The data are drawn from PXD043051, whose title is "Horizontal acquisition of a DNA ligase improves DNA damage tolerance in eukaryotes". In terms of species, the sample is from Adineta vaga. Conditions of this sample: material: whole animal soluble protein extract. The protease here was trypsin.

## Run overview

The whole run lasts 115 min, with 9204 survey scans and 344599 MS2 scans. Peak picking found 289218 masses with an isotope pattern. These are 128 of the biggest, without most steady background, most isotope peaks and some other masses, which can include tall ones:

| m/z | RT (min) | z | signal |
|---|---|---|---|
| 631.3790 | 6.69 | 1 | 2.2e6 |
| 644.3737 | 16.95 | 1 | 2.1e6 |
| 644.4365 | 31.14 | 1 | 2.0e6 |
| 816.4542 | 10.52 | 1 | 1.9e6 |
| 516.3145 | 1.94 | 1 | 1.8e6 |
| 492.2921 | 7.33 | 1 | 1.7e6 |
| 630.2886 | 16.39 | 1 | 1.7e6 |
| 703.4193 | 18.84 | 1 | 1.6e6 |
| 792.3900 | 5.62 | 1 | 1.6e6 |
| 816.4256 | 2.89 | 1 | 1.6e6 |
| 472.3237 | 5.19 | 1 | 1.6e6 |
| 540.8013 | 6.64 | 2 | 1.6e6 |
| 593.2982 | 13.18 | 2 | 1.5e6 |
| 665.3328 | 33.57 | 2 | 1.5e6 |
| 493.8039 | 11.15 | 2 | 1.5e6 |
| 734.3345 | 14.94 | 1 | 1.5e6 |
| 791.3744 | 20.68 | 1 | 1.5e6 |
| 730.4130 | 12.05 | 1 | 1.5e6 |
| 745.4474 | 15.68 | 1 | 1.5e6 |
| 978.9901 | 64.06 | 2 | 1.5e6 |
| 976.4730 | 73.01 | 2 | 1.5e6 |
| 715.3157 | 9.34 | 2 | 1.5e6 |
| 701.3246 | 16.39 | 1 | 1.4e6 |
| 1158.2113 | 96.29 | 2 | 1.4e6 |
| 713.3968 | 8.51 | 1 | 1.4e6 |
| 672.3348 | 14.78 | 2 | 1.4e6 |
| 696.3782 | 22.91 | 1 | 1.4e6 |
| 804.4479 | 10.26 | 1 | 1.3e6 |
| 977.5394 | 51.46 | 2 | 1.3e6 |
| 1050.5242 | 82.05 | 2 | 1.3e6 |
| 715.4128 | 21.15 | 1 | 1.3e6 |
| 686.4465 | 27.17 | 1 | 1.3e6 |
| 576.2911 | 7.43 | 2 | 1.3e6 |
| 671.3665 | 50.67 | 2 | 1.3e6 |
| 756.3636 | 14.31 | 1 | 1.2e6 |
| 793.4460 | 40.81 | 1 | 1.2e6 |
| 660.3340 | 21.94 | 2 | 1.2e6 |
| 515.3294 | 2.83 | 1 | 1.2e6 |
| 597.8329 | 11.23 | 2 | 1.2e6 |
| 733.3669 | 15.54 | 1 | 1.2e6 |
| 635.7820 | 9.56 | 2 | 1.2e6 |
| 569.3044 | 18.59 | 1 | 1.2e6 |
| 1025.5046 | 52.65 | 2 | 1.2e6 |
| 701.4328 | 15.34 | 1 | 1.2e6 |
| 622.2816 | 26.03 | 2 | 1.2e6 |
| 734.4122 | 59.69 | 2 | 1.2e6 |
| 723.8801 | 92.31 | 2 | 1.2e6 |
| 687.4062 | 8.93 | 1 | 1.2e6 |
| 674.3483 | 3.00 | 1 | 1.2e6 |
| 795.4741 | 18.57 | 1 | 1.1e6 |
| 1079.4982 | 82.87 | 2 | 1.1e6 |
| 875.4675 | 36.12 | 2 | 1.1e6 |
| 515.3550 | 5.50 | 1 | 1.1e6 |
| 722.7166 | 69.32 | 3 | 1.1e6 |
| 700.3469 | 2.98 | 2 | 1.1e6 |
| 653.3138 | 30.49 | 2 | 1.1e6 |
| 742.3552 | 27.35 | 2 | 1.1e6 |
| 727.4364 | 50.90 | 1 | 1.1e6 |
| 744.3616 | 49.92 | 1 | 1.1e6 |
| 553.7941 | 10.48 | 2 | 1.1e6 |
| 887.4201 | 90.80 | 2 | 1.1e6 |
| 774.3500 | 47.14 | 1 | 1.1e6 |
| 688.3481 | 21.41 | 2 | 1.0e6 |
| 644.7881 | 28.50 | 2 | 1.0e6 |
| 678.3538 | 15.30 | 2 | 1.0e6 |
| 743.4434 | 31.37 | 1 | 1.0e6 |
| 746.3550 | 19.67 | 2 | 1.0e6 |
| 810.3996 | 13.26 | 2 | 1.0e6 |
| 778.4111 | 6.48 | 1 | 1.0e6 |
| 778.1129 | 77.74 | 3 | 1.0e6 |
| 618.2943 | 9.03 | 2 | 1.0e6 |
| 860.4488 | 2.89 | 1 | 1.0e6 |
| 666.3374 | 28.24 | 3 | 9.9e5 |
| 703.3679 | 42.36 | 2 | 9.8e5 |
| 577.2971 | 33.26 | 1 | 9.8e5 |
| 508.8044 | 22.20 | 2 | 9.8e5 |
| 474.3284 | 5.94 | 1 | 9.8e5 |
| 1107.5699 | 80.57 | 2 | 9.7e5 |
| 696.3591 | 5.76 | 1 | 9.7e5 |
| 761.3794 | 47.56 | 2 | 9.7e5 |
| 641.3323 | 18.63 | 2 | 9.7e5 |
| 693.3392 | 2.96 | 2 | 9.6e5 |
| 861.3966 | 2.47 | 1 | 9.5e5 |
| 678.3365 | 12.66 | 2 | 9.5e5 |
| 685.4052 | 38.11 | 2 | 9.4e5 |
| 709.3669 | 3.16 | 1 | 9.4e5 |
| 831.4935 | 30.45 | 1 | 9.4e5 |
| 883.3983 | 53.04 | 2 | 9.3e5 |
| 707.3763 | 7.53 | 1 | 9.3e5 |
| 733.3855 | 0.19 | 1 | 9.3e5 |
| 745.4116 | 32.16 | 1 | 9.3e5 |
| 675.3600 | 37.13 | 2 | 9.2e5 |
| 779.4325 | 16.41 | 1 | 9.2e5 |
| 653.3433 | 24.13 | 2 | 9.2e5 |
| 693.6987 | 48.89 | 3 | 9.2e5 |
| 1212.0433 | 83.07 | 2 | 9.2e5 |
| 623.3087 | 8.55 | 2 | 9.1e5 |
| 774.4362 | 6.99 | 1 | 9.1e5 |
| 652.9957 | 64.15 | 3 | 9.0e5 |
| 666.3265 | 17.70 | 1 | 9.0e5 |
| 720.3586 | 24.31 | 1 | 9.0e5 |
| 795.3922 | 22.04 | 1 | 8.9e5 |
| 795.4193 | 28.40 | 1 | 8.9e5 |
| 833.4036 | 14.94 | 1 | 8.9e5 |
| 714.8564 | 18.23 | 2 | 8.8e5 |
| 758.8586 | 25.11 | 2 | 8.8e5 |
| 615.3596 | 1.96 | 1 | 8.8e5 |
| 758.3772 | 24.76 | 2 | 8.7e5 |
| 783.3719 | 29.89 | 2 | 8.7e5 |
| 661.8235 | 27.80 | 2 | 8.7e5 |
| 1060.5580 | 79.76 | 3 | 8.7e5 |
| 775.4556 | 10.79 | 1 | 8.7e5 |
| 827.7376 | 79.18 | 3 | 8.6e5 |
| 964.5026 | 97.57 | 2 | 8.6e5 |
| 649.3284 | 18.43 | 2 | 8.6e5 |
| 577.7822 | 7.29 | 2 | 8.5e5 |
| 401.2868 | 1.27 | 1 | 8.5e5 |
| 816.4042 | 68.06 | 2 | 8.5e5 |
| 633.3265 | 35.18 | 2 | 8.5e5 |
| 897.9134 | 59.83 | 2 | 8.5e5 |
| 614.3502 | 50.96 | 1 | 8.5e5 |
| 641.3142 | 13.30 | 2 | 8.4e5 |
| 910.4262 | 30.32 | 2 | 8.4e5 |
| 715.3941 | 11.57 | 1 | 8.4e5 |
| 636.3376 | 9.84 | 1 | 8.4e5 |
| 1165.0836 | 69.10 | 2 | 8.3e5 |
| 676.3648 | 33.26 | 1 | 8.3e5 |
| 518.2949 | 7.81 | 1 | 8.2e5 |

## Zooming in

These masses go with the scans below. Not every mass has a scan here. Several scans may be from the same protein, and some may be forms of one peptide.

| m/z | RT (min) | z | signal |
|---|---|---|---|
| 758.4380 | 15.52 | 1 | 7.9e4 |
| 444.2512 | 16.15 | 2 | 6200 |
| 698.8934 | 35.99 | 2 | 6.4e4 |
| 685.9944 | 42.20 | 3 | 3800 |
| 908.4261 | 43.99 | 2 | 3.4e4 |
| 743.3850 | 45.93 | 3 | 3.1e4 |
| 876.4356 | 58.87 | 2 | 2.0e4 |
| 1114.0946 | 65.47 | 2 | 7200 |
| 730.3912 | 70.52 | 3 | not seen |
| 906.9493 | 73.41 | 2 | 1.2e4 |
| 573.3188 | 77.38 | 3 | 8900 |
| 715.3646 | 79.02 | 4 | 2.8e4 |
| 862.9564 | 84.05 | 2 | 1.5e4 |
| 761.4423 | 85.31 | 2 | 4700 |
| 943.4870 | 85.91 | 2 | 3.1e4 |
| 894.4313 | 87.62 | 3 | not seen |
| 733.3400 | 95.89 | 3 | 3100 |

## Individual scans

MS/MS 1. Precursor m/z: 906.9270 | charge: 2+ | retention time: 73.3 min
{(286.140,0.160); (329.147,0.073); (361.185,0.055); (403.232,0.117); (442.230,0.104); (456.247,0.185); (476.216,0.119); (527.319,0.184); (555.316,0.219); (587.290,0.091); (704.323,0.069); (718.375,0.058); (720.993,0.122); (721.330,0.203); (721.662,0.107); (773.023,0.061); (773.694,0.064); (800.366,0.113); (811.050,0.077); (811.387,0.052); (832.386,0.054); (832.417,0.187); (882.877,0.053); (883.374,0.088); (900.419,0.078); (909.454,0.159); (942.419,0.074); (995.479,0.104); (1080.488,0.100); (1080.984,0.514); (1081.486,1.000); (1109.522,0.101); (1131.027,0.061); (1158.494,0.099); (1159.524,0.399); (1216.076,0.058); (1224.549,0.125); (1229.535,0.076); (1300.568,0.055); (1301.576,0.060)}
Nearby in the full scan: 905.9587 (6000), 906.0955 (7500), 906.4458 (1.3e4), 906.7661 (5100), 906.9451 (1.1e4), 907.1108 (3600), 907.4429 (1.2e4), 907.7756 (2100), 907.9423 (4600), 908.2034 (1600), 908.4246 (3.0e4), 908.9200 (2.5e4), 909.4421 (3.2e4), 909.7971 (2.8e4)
Putative peptide: NVFDLDNYNTDVIDR
Est. probability: 0.99
From: VWFA domain-containing protein (XAT740_LOCUS4388, A0A813UP78, Adineta ricciae)
Peak labels: 361.185: b3, 403.232: y3, 476.216: b4, 704.323: b6, 718.375: y6, 800.366: y13^2, 832.417: y7, 995.479: y8, 1109.522: y9, 1224.549: y10

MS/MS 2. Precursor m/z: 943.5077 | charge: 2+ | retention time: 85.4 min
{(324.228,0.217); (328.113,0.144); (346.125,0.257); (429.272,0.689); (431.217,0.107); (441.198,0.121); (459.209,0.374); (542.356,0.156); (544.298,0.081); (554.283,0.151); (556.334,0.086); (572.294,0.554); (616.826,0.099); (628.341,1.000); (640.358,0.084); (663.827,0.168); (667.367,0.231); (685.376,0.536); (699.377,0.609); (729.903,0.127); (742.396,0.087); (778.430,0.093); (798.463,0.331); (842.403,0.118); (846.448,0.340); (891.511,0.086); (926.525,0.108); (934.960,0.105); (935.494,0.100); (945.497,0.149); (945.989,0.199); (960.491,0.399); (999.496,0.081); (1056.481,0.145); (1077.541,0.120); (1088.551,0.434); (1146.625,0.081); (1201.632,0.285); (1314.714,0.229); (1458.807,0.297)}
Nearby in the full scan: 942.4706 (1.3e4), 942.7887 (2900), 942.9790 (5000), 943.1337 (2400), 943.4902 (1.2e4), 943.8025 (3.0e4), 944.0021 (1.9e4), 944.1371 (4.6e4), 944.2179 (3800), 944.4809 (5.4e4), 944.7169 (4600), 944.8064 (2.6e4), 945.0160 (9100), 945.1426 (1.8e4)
Putative peptide: ESEIILLQNFAPNLER
Est. probability: 0.99
From: VWFA domain-containing protein (XAT740_LOCUS4388, A0A813UP78, Adineta ricciae)
Peak labels: 328.113: b3-H2O, 346.125: b3, 431.217: a4, 441.198: b4-H2O, 459.209: b4, 544.298: a5, 554.283: b5-H2O, 572.294: b5, 628.341: y5, 667.367: b6-H2O, 685.376: b6, 699.377: y6, 798.463: b7, 846.448: y7, 926.525: b8, 960.491: y8, 1088.551: y9, 1201.632: y10, 1314.714: y11

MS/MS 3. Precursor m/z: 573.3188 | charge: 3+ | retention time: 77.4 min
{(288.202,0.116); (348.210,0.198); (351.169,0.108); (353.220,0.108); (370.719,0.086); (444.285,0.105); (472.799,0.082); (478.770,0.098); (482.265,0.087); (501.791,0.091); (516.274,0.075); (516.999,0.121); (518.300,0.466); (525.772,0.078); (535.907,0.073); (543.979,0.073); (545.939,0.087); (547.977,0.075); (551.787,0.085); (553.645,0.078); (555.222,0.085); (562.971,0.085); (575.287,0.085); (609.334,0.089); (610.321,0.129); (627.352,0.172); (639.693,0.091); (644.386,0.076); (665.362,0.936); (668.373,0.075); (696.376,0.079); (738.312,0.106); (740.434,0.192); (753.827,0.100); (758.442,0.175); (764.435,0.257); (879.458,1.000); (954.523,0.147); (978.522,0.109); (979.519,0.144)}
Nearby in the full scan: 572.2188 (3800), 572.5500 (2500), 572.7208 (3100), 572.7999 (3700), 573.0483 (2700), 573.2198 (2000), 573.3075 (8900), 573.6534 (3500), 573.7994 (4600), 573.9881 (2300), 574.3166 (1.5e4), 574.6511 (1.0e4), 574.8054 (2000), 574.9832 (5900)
Putative peptide: QKIEQLVDVFTELR
Est. probability: 0.99
From: VWFA domain-containing protein (XAT740_LOCUS4388, A0A813UP78, Adineta ricciae)
Peak labels: 288.202: y2, 353.220: b3-NH3, 370.719: b6^2, 482.265: b4-NH3, 518.300: y4, 609.334: b5-H2O, 610.321: b5-NH3, 627.352: b5, 665.362: y5, 740.434: b6, 764.435: y6, 879.458: y7, 954.523: b8, 978.522: y8

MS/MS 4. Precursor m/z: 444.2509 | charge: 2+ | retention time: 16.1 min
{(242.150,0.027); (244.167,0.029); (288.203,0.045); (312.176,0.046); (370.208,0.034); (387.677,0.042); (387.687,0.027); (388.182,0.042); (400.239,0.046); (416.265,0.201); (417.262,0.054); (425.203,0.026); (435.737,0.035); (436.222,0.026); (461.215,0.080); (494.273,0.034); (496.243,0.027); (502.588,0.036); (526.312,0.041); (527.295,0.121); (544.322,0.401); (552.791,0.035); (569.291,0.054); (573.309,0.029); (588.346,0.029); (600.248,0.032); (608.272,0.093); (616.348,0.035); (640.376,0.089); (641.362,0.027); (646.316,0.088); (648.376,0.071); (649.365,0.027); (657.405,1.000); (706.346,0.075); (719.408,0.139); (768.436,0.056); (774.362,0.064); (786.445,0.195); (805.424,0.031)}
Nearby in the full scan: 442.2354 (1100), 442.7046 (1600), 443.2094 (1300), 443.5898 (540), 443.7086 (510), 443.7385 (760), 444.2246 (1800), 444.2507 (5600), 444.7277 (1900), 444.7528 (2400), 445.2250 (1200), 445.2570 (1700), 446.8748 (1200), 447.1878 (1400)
Putative peptide: TELQQIR
Est. probability: 0.95
From: PB1 domain-containing protein (XAT740_LOCUS2970, A0A813SV89, Adineta ricciae)
Peak labels: 242.150: int. LQ, 288.203: y2, 370.208: int. LQQ, 416.265: y3, 435.737: precursor-NH3^2, 526.312: y4-H2O, 527.295: y4-NH3, 544.322: y4, 640.376: y5-NH3, 657.405: y5, 768.436: y6-H2O, 786.445: y6

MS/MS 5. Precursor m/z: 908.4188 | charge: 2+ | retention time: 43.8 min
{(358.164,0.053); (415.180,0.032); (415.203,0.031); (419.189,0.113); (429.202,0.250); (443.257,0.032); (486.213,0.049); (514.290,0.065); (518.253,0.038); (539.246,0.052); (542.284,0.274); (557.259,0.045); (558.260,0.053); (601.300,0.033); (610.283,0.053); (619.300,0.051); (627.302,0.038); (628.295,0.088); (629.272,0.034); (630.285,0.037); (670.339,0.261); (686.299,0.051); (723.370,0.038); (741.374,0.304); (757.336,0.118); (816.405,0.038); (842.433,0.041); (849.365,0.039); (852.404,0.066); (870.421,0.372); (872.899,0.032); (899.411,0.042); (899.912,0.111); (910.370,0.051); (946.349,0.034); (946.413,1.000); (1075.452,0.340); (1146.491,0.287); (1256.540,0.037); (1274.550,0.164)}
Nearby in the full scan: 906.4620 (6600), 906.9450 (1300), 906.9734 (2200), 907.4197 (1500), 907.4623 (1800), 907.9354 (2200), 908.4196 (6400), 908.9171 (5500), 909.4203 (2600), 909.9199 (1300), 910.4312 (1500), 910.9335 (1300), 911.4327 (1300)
Putative peptide: AIEDLQAEPDDTVDER
Est. probability: 0.99
From: VWFA domain-containing protein (XAT740_LOCUS4388, A0A813UP78, Adineta ricciae)
Peak labels: 358.164: int. IED, 419.189: y3, 429.202: b4, 514.290: a5, 518.253: y4, 542.284: b5, 601.300: y5-H2O, 619.300: y5, 629.272: y11-NH3^2, 670.339: b6, 723.370: b7-H2O, 741.374: b7, 849.365: y7, 852.404: b8-H2O, 870.421: b8, 872.899: y15^2, 899.411: precursor-H2O^2, 899.912: precursor-NH3^2, 946.413: y8, 1075.452: y9, 1146.491: y10, 1256.540: y11-H2O, 1274.550: y11

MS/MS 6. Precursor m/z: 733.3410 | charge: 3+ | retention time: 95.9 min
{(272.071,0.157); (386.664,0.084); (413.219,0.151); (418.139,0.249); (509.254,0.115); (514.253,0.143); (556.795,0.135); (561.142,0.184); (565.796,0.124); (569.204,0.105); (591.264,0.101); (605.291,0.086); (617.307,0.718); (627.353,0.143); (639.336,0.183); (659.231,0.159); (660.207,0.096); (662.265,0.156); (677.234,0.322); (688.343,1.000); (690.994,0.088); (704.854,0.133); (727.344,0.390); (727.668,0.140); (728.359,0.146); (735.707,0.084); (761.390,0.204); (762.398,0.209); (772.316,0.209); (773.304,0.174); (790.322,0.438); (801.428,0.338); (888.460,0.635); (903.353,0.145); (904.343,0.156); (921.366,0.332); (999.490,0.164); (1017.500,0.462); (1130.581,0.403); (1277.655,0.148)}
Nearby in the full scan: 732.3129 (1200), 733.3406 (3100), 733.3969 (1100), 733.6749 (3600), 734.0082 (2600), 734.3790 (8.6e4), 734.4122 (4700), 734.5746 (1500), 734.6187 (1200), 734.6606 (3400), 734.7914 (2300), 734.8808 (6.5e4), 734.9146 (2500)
Putative peptide: QC[+57.0215]EC[+57.0215]VLMFLESLAGFEHK
Est. probability: 0.99
From: VWFA domain-containing protein (XAT740_LOCUS4388, A0A813UP78, Adineta ricciae)
Peak labels: 272.071: b2-NH3, 413.219: y3, 418.139: b3, 509.254: y9^2, 556.795: y10-H2O^2, 561.142: b4-NH3, 565.796: y10^2, 617.307: y5, 639.336: y11^2, 659.231: b5-H2O, 660.207: b5-NH3, 677.234: b5, 688.343: y6, 704.854: y12^2, 727.344: precursor-H2O^3, 727.668: precursor-NH3^3, 761.390: y13^2, 772.316: b6-H2O, 773.304: b6-NH3, 790.322: b6, 801.428: y7, 888.460: y8, 903.353: b7-H2O, 904.343: b7-NH3, 921.366: b7, 999.490: y9-H2O, 1017.500: y9, 1130.581: y10, 1277.655: y11

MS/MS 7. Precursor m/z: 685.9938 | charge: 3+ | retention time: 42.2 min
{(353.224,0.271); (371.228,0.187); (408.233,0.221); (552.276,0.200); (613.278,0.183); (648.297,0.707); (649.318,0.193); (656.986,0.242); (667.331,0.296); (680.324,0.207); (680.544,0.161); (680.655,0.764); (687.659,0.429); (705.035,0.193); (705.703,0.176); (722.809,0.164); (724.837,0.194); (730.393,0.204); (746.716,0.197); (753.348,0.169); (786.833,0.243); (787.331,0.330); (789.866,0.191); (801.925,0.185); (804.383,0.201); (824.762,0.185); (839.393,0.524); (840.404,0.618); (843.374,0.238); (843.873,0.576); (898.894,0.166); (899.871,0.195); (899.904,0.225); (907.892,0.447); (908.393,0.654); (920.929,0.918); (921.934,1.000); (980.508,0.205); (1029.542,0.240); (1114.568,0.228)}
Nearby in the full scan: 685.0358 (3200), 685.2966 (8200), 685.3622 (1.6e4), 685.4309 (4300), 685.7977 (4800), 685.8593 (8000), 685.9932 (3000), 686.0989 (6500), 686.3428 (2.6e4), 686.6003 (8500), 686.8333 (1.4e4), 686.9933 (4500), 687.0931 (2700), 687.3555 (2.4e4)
Putative peptide: LKEIEMSEYEHEVYEK
Est. probability: 0.90
From: a variant or close relative of VWFA domain-containing protein (XAT740_LOCUS4388, A0A813UP78, Adineta ricciae)
Peak labels: 353.224: b3-H2O, 371.228: b3, 613.278: y9^2, 648.297: y15^3, 649.318: y5-H2O, 667.331: y5, 680.324: precursor-NH3^3, 786.833: y12^2, 787.331: y12^2 isotope, 804.383: y6, 843.374: y13^2, 898.894: y14-H2O^2, 907.892: y14^2, 908.393: y14^2 isotope

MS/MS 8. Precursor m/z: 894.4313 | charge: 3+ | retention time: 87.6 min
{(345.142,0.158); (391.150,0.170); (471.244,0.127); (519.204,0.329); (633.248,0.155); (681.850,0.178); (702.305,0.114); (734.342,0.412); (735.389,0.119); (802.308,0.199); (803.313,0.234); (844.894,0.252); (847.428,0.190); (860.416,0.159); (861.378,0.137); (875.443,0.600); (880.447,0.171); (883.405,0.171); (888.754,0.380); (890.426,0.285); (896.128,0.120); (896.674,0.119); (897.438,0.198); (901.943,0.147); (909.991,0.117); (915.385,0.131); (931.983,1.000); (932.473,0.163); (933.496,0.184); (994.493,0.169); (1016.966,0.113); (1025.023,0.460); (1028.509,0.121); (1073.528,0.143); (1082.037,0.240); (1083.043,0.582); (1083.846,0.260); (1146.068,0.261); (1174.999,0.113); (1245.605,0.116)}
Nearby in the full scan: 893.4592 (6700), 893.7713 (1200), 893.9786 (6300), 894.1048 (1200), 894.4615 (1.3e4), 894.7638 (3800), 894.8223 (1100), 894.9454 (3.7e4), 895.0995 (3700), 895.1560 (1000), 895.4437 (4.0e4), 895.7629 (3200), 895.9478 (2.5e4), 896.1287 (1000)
Putative peptide: SSSEQNWLNAETLNLFLYHQMR
Est. probability: 0.90
From: a variant or close relative of VWFA domain-containing protein (XAT740_LOCUS4388, A0A813UP78, Adineta ricciae)
Peak labels: 345.142: int. SEQ, 391.150: b4, 519.204: b5, 633.248: b6, 734.342: y5, 802.308: b7-NH3, 847.428: y6, 875.443: y14^2, 888.754: precursor-NH3^3, 915.385: b8-NH3, 931.983: y15^2, 994.493: y7, 1025.023: y16^2, 1073.528: y17-NH3^2, 1082.037: y17^2, 1146.068: y18^2, 1245.605: y20-NH3^2

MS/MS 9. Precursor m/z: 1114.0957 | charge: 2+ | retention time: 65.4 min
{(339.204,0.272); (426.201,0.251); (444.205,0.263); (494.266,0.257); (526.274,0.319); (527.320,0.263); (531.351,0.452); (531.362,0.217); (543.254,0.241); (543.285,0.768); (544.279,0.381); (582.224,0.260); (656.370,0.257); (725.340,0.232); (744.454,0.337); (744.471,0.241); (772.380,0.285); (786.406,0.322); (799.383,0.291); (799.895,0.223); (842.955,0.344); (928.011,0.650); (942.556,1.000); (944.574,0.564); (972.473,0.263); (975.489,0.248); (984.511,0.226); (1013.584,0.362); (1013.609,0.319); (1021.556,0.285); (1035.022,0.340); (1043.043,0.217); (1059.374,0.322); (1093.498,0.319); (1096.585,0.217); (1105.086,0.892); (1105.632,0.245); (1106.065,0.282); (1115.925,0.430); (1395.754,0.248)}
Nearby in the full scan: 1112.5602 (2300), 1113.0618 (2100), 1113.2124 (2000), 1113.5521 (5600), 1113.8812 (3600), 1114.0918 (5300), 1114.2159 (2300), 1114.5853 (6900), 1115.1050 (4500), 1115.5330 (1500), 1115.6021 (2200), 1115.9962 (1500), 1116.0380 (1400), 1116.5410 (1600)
Putative peptide: EGSVAVIDEADKAPTNVTGILK
Est. probability: 0.90
From: VWFA domain-containing protein (XAT740_LOCUS4388, A0A813UP78, Adineta ricciae)
Peak labels: 426.201: b5-H2O, 444.205: b5, 531.351: y5, 543.285: b6, 656.370: b7, 744.454: y7, 786.406: y15^2, 799.383: b16^2, 842.955: y16^2, 928.011: y18^2, 942.556: y9, 975.489: b20-H2O^2, 984.511: b20^2, 1013.609: y10, 1105.086: precursor-H2O^2

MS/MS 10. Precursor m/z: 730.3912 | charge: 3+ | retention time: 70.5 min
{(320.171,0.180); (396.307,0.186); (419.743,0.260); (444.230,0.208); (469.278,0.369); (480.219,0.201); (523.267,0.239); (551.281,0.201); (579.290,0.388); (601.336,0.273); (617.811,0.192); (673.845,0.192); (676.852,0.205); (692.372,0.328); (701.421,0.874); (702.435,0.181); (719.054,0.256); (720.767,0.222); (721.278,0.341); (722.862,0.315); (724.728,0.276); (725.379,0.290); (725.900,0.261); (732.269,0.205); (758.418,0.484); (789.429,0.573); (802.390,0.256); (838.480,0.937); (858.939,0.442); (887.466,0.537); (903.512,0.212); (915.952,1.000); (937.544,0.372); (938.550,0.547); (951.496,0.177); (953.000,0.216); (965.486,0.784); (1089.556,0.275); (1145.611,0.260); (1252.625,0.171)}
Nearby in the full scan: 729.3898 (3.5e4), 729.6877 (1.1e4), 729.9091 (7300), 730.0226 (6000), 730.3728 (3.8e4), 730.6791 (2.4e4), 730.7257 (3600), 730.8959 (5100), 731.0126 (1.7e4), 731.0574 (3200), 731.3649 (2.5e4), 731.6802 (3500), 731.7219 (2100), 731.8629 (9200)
Putative peptide: YRLPLDETTYVHDLNVLK
Est. probability: 0.99
From: a variant or close relative of VWFA domain-containing protein (XAT740_LOCUS4388, A0A813UP78, Adineta ricciae)
Peak labels: 320.171: b2, 419.743: y7^2, 444.230: b7^2, 469.278: y8^2, 480.219: int. HDLN, 601.336: y10^2, 617.811: b10-H2O^2, 701.421: y6, 724.728: precursor-NH3^3, 758.418: b6, 802.390: b13^2, 838.480: y7, 858.939: b14^2, 887.466: b7, 915.952: b15^2, 937.544: y8, 965.486: b16^2, 1089.556: b9, 1252.625: b10

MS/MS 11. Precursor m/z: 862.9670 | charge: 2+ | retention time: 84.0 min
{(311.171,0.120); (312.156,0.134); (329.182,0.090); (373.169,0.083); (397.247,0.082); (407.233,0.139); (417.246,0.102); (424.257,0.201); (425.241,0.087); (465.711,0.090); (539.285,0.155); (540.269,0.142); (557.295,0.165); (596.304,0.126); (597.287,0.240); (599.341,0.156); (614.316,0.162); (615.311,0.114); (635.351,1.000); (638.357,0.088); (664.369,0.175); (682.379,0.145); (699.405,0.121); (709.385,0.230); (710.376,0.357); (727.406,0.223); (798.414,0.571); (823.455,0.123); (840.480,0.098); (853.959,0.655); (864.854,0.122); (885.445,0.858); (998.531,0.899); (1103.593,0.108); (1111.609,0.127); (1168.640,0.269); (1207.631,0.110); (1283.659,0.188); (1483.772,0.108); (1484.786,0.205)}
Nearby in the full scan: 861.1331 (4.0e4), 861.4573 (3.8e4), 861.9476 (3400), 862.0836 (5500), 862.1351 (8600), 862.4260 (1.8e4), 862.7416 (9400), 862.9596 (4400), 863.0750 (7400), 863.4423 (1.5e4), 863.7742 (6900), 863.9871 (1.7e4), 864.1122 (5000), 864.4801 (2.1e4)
Putative peptide: QLSIDGIISYPYSLR
Est. probability: 0.99
From: VWFA domain-containing protein (XAT740_LOCUS4388, A0A813UP78, Adineta ricciae)
Peak labels: 311.171: b3-H2O, 312.156: b3-NH3, 329.182: b3, 373.169: int. SIDG, 424.257: b4-H2O, 425.241: b4-NH3, 539.285: b5-H2O, 540.269: b5-NH3, 557.295: b5, 596.304: b6-H2O, 597.287: b6-NH3, 614.316: b6, 635.351: y5, 699.405: a7, 709.385: b7-H2O, 710.376: b7-NH3, 727.406: b7, 798.414: y6, 823.455: b8-NH3, 840.480: b8, 853.959: precursor-H2O^2, 885.445: y7, 998.531: y8, 1111.609: y9, 1168.640: y10, 1283.659: y11, 1483.772: y13

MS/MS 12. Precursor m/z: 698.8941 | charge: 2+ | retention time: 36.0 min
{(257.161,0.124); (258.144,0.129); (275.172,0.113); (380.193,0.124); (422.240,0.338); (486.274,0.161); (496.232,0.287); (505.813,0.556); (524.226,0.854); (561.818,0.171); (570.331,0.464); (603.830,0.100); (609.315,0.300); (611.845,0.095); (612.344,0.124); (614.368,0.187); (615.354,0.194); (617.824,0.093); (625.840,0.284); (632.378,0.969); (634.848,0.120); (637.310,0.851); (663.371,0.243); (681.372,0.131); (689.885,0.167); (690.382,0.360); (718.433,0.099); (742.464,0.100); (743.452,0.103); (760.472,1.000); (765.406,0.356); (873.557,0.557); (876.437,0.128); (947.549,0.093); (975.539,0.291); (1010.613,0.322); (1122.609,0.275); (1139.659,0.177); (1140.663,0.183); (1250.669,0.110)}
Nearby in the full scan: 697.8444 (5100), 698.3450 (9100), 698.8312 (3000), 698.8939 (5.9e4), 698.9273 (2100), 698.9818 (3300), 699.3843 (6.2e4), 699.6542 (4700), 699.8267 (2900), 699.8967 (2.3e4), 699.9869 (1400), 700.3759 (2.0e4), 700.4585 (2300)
Putative peptide: no reliable match

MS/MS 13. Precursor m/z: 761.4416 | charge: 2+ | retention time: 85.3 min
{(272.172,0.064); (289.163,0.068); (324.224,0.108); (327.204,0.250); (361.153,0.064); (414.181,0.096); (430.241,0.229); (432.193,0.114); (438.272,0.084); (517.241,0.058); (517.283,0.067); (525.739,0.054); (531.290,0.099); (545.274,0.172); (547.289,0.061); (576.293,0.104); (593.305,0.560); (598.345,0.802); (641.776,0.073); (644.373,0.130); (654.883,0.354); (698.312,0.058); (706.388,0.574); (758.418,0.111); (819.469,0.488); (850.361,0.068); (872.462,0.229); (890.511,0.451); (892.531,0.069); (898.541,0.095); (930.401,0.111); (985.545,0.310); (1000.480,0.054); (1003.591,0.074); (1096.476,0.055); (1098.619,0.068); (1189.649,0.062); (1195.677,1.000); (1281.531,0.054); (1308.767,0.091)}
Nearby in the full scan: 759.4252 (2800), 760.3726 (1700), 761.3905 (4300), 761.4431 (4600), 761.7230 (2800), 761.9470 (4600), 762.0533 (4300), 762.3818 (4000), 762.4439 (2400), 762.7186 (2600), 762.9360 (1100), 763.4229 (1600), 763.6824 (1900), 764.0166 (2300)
Putative peptide: NVLPILNNLLENR
Est. probability: 0.99
From: VWFA domain-containing protein (XAT740_LOCUS4388, A0A813UP78, Adineta ricciae)
Peak labels: 289.163: y2, 327.204: b3, 438.272: int. PILN, 531.290: y4, 598.345: y10^2, 644.373: y5, 654.883: y11^2, 758.418: y6, 872.462: y7, 985.545: y8, 1098.619: y9, 1195.677: y10, 1308.767: y11
Likely also present: C[+57.0215]VTAISDGGSFGELALIYGTPR [z=3] - 272.172: y2, 361.153: b3, 430.241: y4, 432.193: b4, 545.274: b5, 593.305: y5, 706.388: y6, 819.469: y7, 890.511: y8, 1003.591: y9

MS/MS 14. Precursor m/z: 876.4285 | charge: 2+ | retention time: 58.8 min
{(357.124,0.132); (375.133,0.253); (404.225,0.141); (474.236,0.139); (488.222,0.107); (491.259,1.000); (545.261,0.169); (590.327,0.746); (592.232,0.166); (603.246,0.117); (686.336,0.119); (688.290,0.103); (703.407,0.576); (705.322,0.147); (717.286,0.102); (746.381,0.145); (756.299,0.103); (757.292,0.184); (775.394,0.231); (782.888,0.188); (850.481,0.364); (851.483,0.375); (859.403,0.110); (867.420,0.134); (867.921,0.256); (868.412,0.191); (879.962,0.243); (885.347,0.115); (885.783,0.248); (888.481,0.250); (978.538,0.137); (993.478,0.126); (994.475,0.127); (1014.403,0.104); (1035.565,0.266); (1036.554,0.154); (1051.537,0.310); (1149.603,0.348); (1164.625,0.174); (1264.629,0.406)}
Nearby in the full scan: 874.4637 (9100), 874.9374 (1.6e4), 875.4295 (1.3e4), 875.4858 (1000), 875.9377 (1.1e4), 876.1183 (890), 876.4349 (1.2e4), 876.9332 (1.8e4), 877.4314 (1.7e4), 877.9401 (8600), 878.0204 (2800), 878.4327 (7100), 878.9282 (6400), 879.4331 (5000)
Putative peptide: EMNLDNGQFLVSTQR
Est. probability: 0.99
From: VWFA domain-containing protein (XAT740_LOCUS4388, A0A813UP78, Adineta ricciae)
Peak labels: 357.124: b3-H2O, 375.133: b3, 404.225: y3, 474.236: y4-NH3, 488.222: b4, 491.259: y4, 590.327: y5, 603.246: b5, 703.407: y6, 717.286: b6, 746.381: y13^2, 756.299: b7-H2O, 757.292: b7-NH3, 850.481: y7, 851.483: y7 isotope, 867.420: precursor-H2O^2, 867.921: precursor-NH3^2, 885.347: b8-NH3, 978.538: y8, 1035.565: y9, 1149.603: y10, 1264.629: y11

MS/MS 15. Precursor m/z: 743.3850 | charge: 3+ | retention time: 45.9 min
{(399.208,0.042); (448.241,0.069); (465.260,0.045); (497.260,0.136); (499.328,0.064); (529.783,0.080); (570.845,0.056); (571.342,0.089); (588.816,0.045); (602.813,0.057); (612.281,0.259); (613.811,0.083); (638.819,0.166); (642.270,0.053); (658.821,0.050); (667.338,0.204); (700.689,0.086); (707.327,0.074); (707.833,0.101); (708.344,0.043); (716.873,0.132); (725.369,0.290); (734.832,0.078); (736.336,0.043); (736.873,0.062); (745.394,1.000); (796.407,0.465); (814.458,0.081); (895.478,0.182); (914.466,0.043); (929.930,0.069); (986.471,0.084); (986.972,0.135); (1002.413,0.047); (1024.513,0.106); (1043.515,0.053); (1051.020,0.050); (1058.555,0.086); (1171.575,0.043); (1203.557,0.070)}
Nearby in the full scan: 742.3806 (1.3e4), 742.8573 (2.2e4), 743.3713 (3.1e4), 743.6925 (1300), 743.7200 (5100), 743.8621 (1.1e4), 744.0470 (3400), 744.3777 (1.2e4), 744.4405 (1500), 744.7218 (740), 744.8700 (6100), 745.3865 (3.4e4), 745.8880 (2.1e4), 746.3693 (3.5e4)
Putative peptide: KKLESDINEFEVALDHANR
Est. probability: 0.75
Next best: another sequence or form [0.25]
Peak labels: 448.241: y8^2, 497.260: y4, 499.328: b4, 602.813: b10^2, 612.281: y5, 658.821: b11-NH3^2, 667.338: b11^2, 707.833: y12^2, 708.344: y6-NH3, 716.873: b12^2, 725.369: y6, 796.407: y7, 814.458: b7, 895.478: y8, 929.930: y16^2, 986.471: y17^2, 986.972: y17^2 isotope, 1024.513: y9, 1171.575: y10

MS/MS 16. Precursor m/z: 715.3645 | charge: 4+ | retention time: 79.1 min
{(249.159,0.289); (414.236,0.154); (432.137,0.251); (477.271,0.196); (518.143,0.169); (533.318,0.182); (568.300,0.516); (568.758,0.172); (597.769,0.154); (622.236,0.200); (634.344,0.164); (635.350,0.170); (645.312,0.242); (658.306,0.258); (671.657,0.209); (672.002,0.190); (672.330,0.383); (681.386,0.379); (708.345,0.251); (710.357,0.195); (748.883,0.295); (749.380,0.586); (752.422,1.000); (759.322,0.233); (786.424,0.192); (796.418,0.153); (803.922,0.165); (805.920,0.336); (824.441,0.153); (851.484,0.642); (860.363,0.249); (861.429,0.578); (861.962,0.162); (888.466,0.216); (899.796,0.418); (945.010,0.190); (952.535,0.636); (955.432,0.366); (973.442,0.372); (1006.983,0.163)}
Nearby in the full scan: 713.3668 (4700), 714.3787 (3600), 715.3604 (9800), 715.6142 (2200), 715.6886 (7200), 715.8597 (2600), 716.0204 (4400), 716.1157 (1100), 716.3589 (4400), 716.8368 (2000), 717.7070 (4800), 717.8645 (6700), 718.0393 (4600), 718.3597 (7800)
Putative peptide: YLDDDGDKITLLNDSDLTVALHFHK
Est. probability: 0.90
From: PB1 domain-containing protein (XAT740_LOCUS2970, A0A813SV89, Adineta ricciae)
Peak labels: 249.159: a2, 414.236: int. GDKI, 432.137: int. NDSD, 533.318: y9^2, 568.300: y4, 568.758: b10^2, 622.236: b5, 634.344: y11^2, 681.386: y5, 748.883: y13^2, 752.422: y6, 796.418: y14-H2O^2, 851.484: y7, 861.429: y23^3, 861.962: y15^2, 952.535: y8

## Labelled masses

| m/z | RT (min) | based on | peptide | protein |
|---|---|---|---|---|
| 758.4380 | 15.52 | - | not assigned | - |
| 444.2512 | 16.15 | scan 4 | TELQQIR | PB1 domain-containing protein (A0A813SV89) |
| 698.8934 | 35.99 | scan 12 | not assigned | - |
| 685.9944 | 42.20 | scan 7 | LKEIEMSEYEHEVYEK | a variant or close relative of VWFA domain-containing protein (A0A813UP78) |
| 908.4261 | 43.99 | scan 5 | AIEDLQAEPDDTVDER | VWFA domain-containing protein (A0A813UP78) |
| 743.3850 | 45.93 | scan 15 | KKLESDINEFEVALDHANR (uncertain) | - |
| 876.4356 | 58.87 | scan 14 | EMNLDNGQFLVSTQR | VWFA domain-containing protein (A0A813UP78) |
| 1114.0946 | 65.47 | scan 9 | EGSVAVIDEADKAPTNVTGILK | VWFA domain-containing protein (A0A813UP78) |
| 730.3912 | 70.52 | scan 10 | YRLPLDETTYVHDLNVLK | a variant or close relative of VWFA domain-containing protein (A0A813UP78) |
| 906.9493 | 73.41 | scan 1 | NVFDLDNYNTDVIDR | VWFA domain-containing protein (A0A813UP78) |
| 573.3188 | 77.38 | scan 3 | QKIEQLVDVFTELR | VWFA domain-containing protein (A0A813UP78) |
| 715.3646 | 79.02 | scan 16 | YLDDDGDKITLLNDSDLTVALHFHK | PB1 domain-containing protein (A0A813SV89) |
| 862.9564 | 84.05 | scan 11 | QLSIDGIISYPYSLR | VWFA domain-containing protein (A0A813UP78) |
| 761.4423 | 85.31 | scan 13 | NVLPILNNLLENR | VWFA domain-containing protein (A0A813UP78) |
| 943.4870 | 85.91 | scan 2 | ESEIILLQNFAPNLER | VWFA domain-containing protein (A0A813UP78) |
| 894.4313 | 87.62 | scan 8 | SSSEQNWLNAETLNLFLYHQMR | a variant or close relative of VWFA domain-containing protein (A0A813UP78) |
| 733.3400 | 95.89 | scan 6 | QC[+57.0215]EC[+57.0215]VLMFLESLAGFEHK | VWFA domain-containing protein (A0A813UP78) |

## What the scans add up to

- Scans 1, 2, 3, 5, 6, 7, 8, 9, 10, 11, 13 and 14: 12 peptides of VWFA domain-containing protein (XAT740_LOCUS4388, A0A813UP78, Adineta ricciae) or of its close relatives.
- Scans 4 and 16: 2 peptides of PB1 domain-containing protein (XAT740_LOCUS2970, A0A813SV89, Adineta ricciae). These scans cover residues 72-96 and 132-138 of its 456 residues.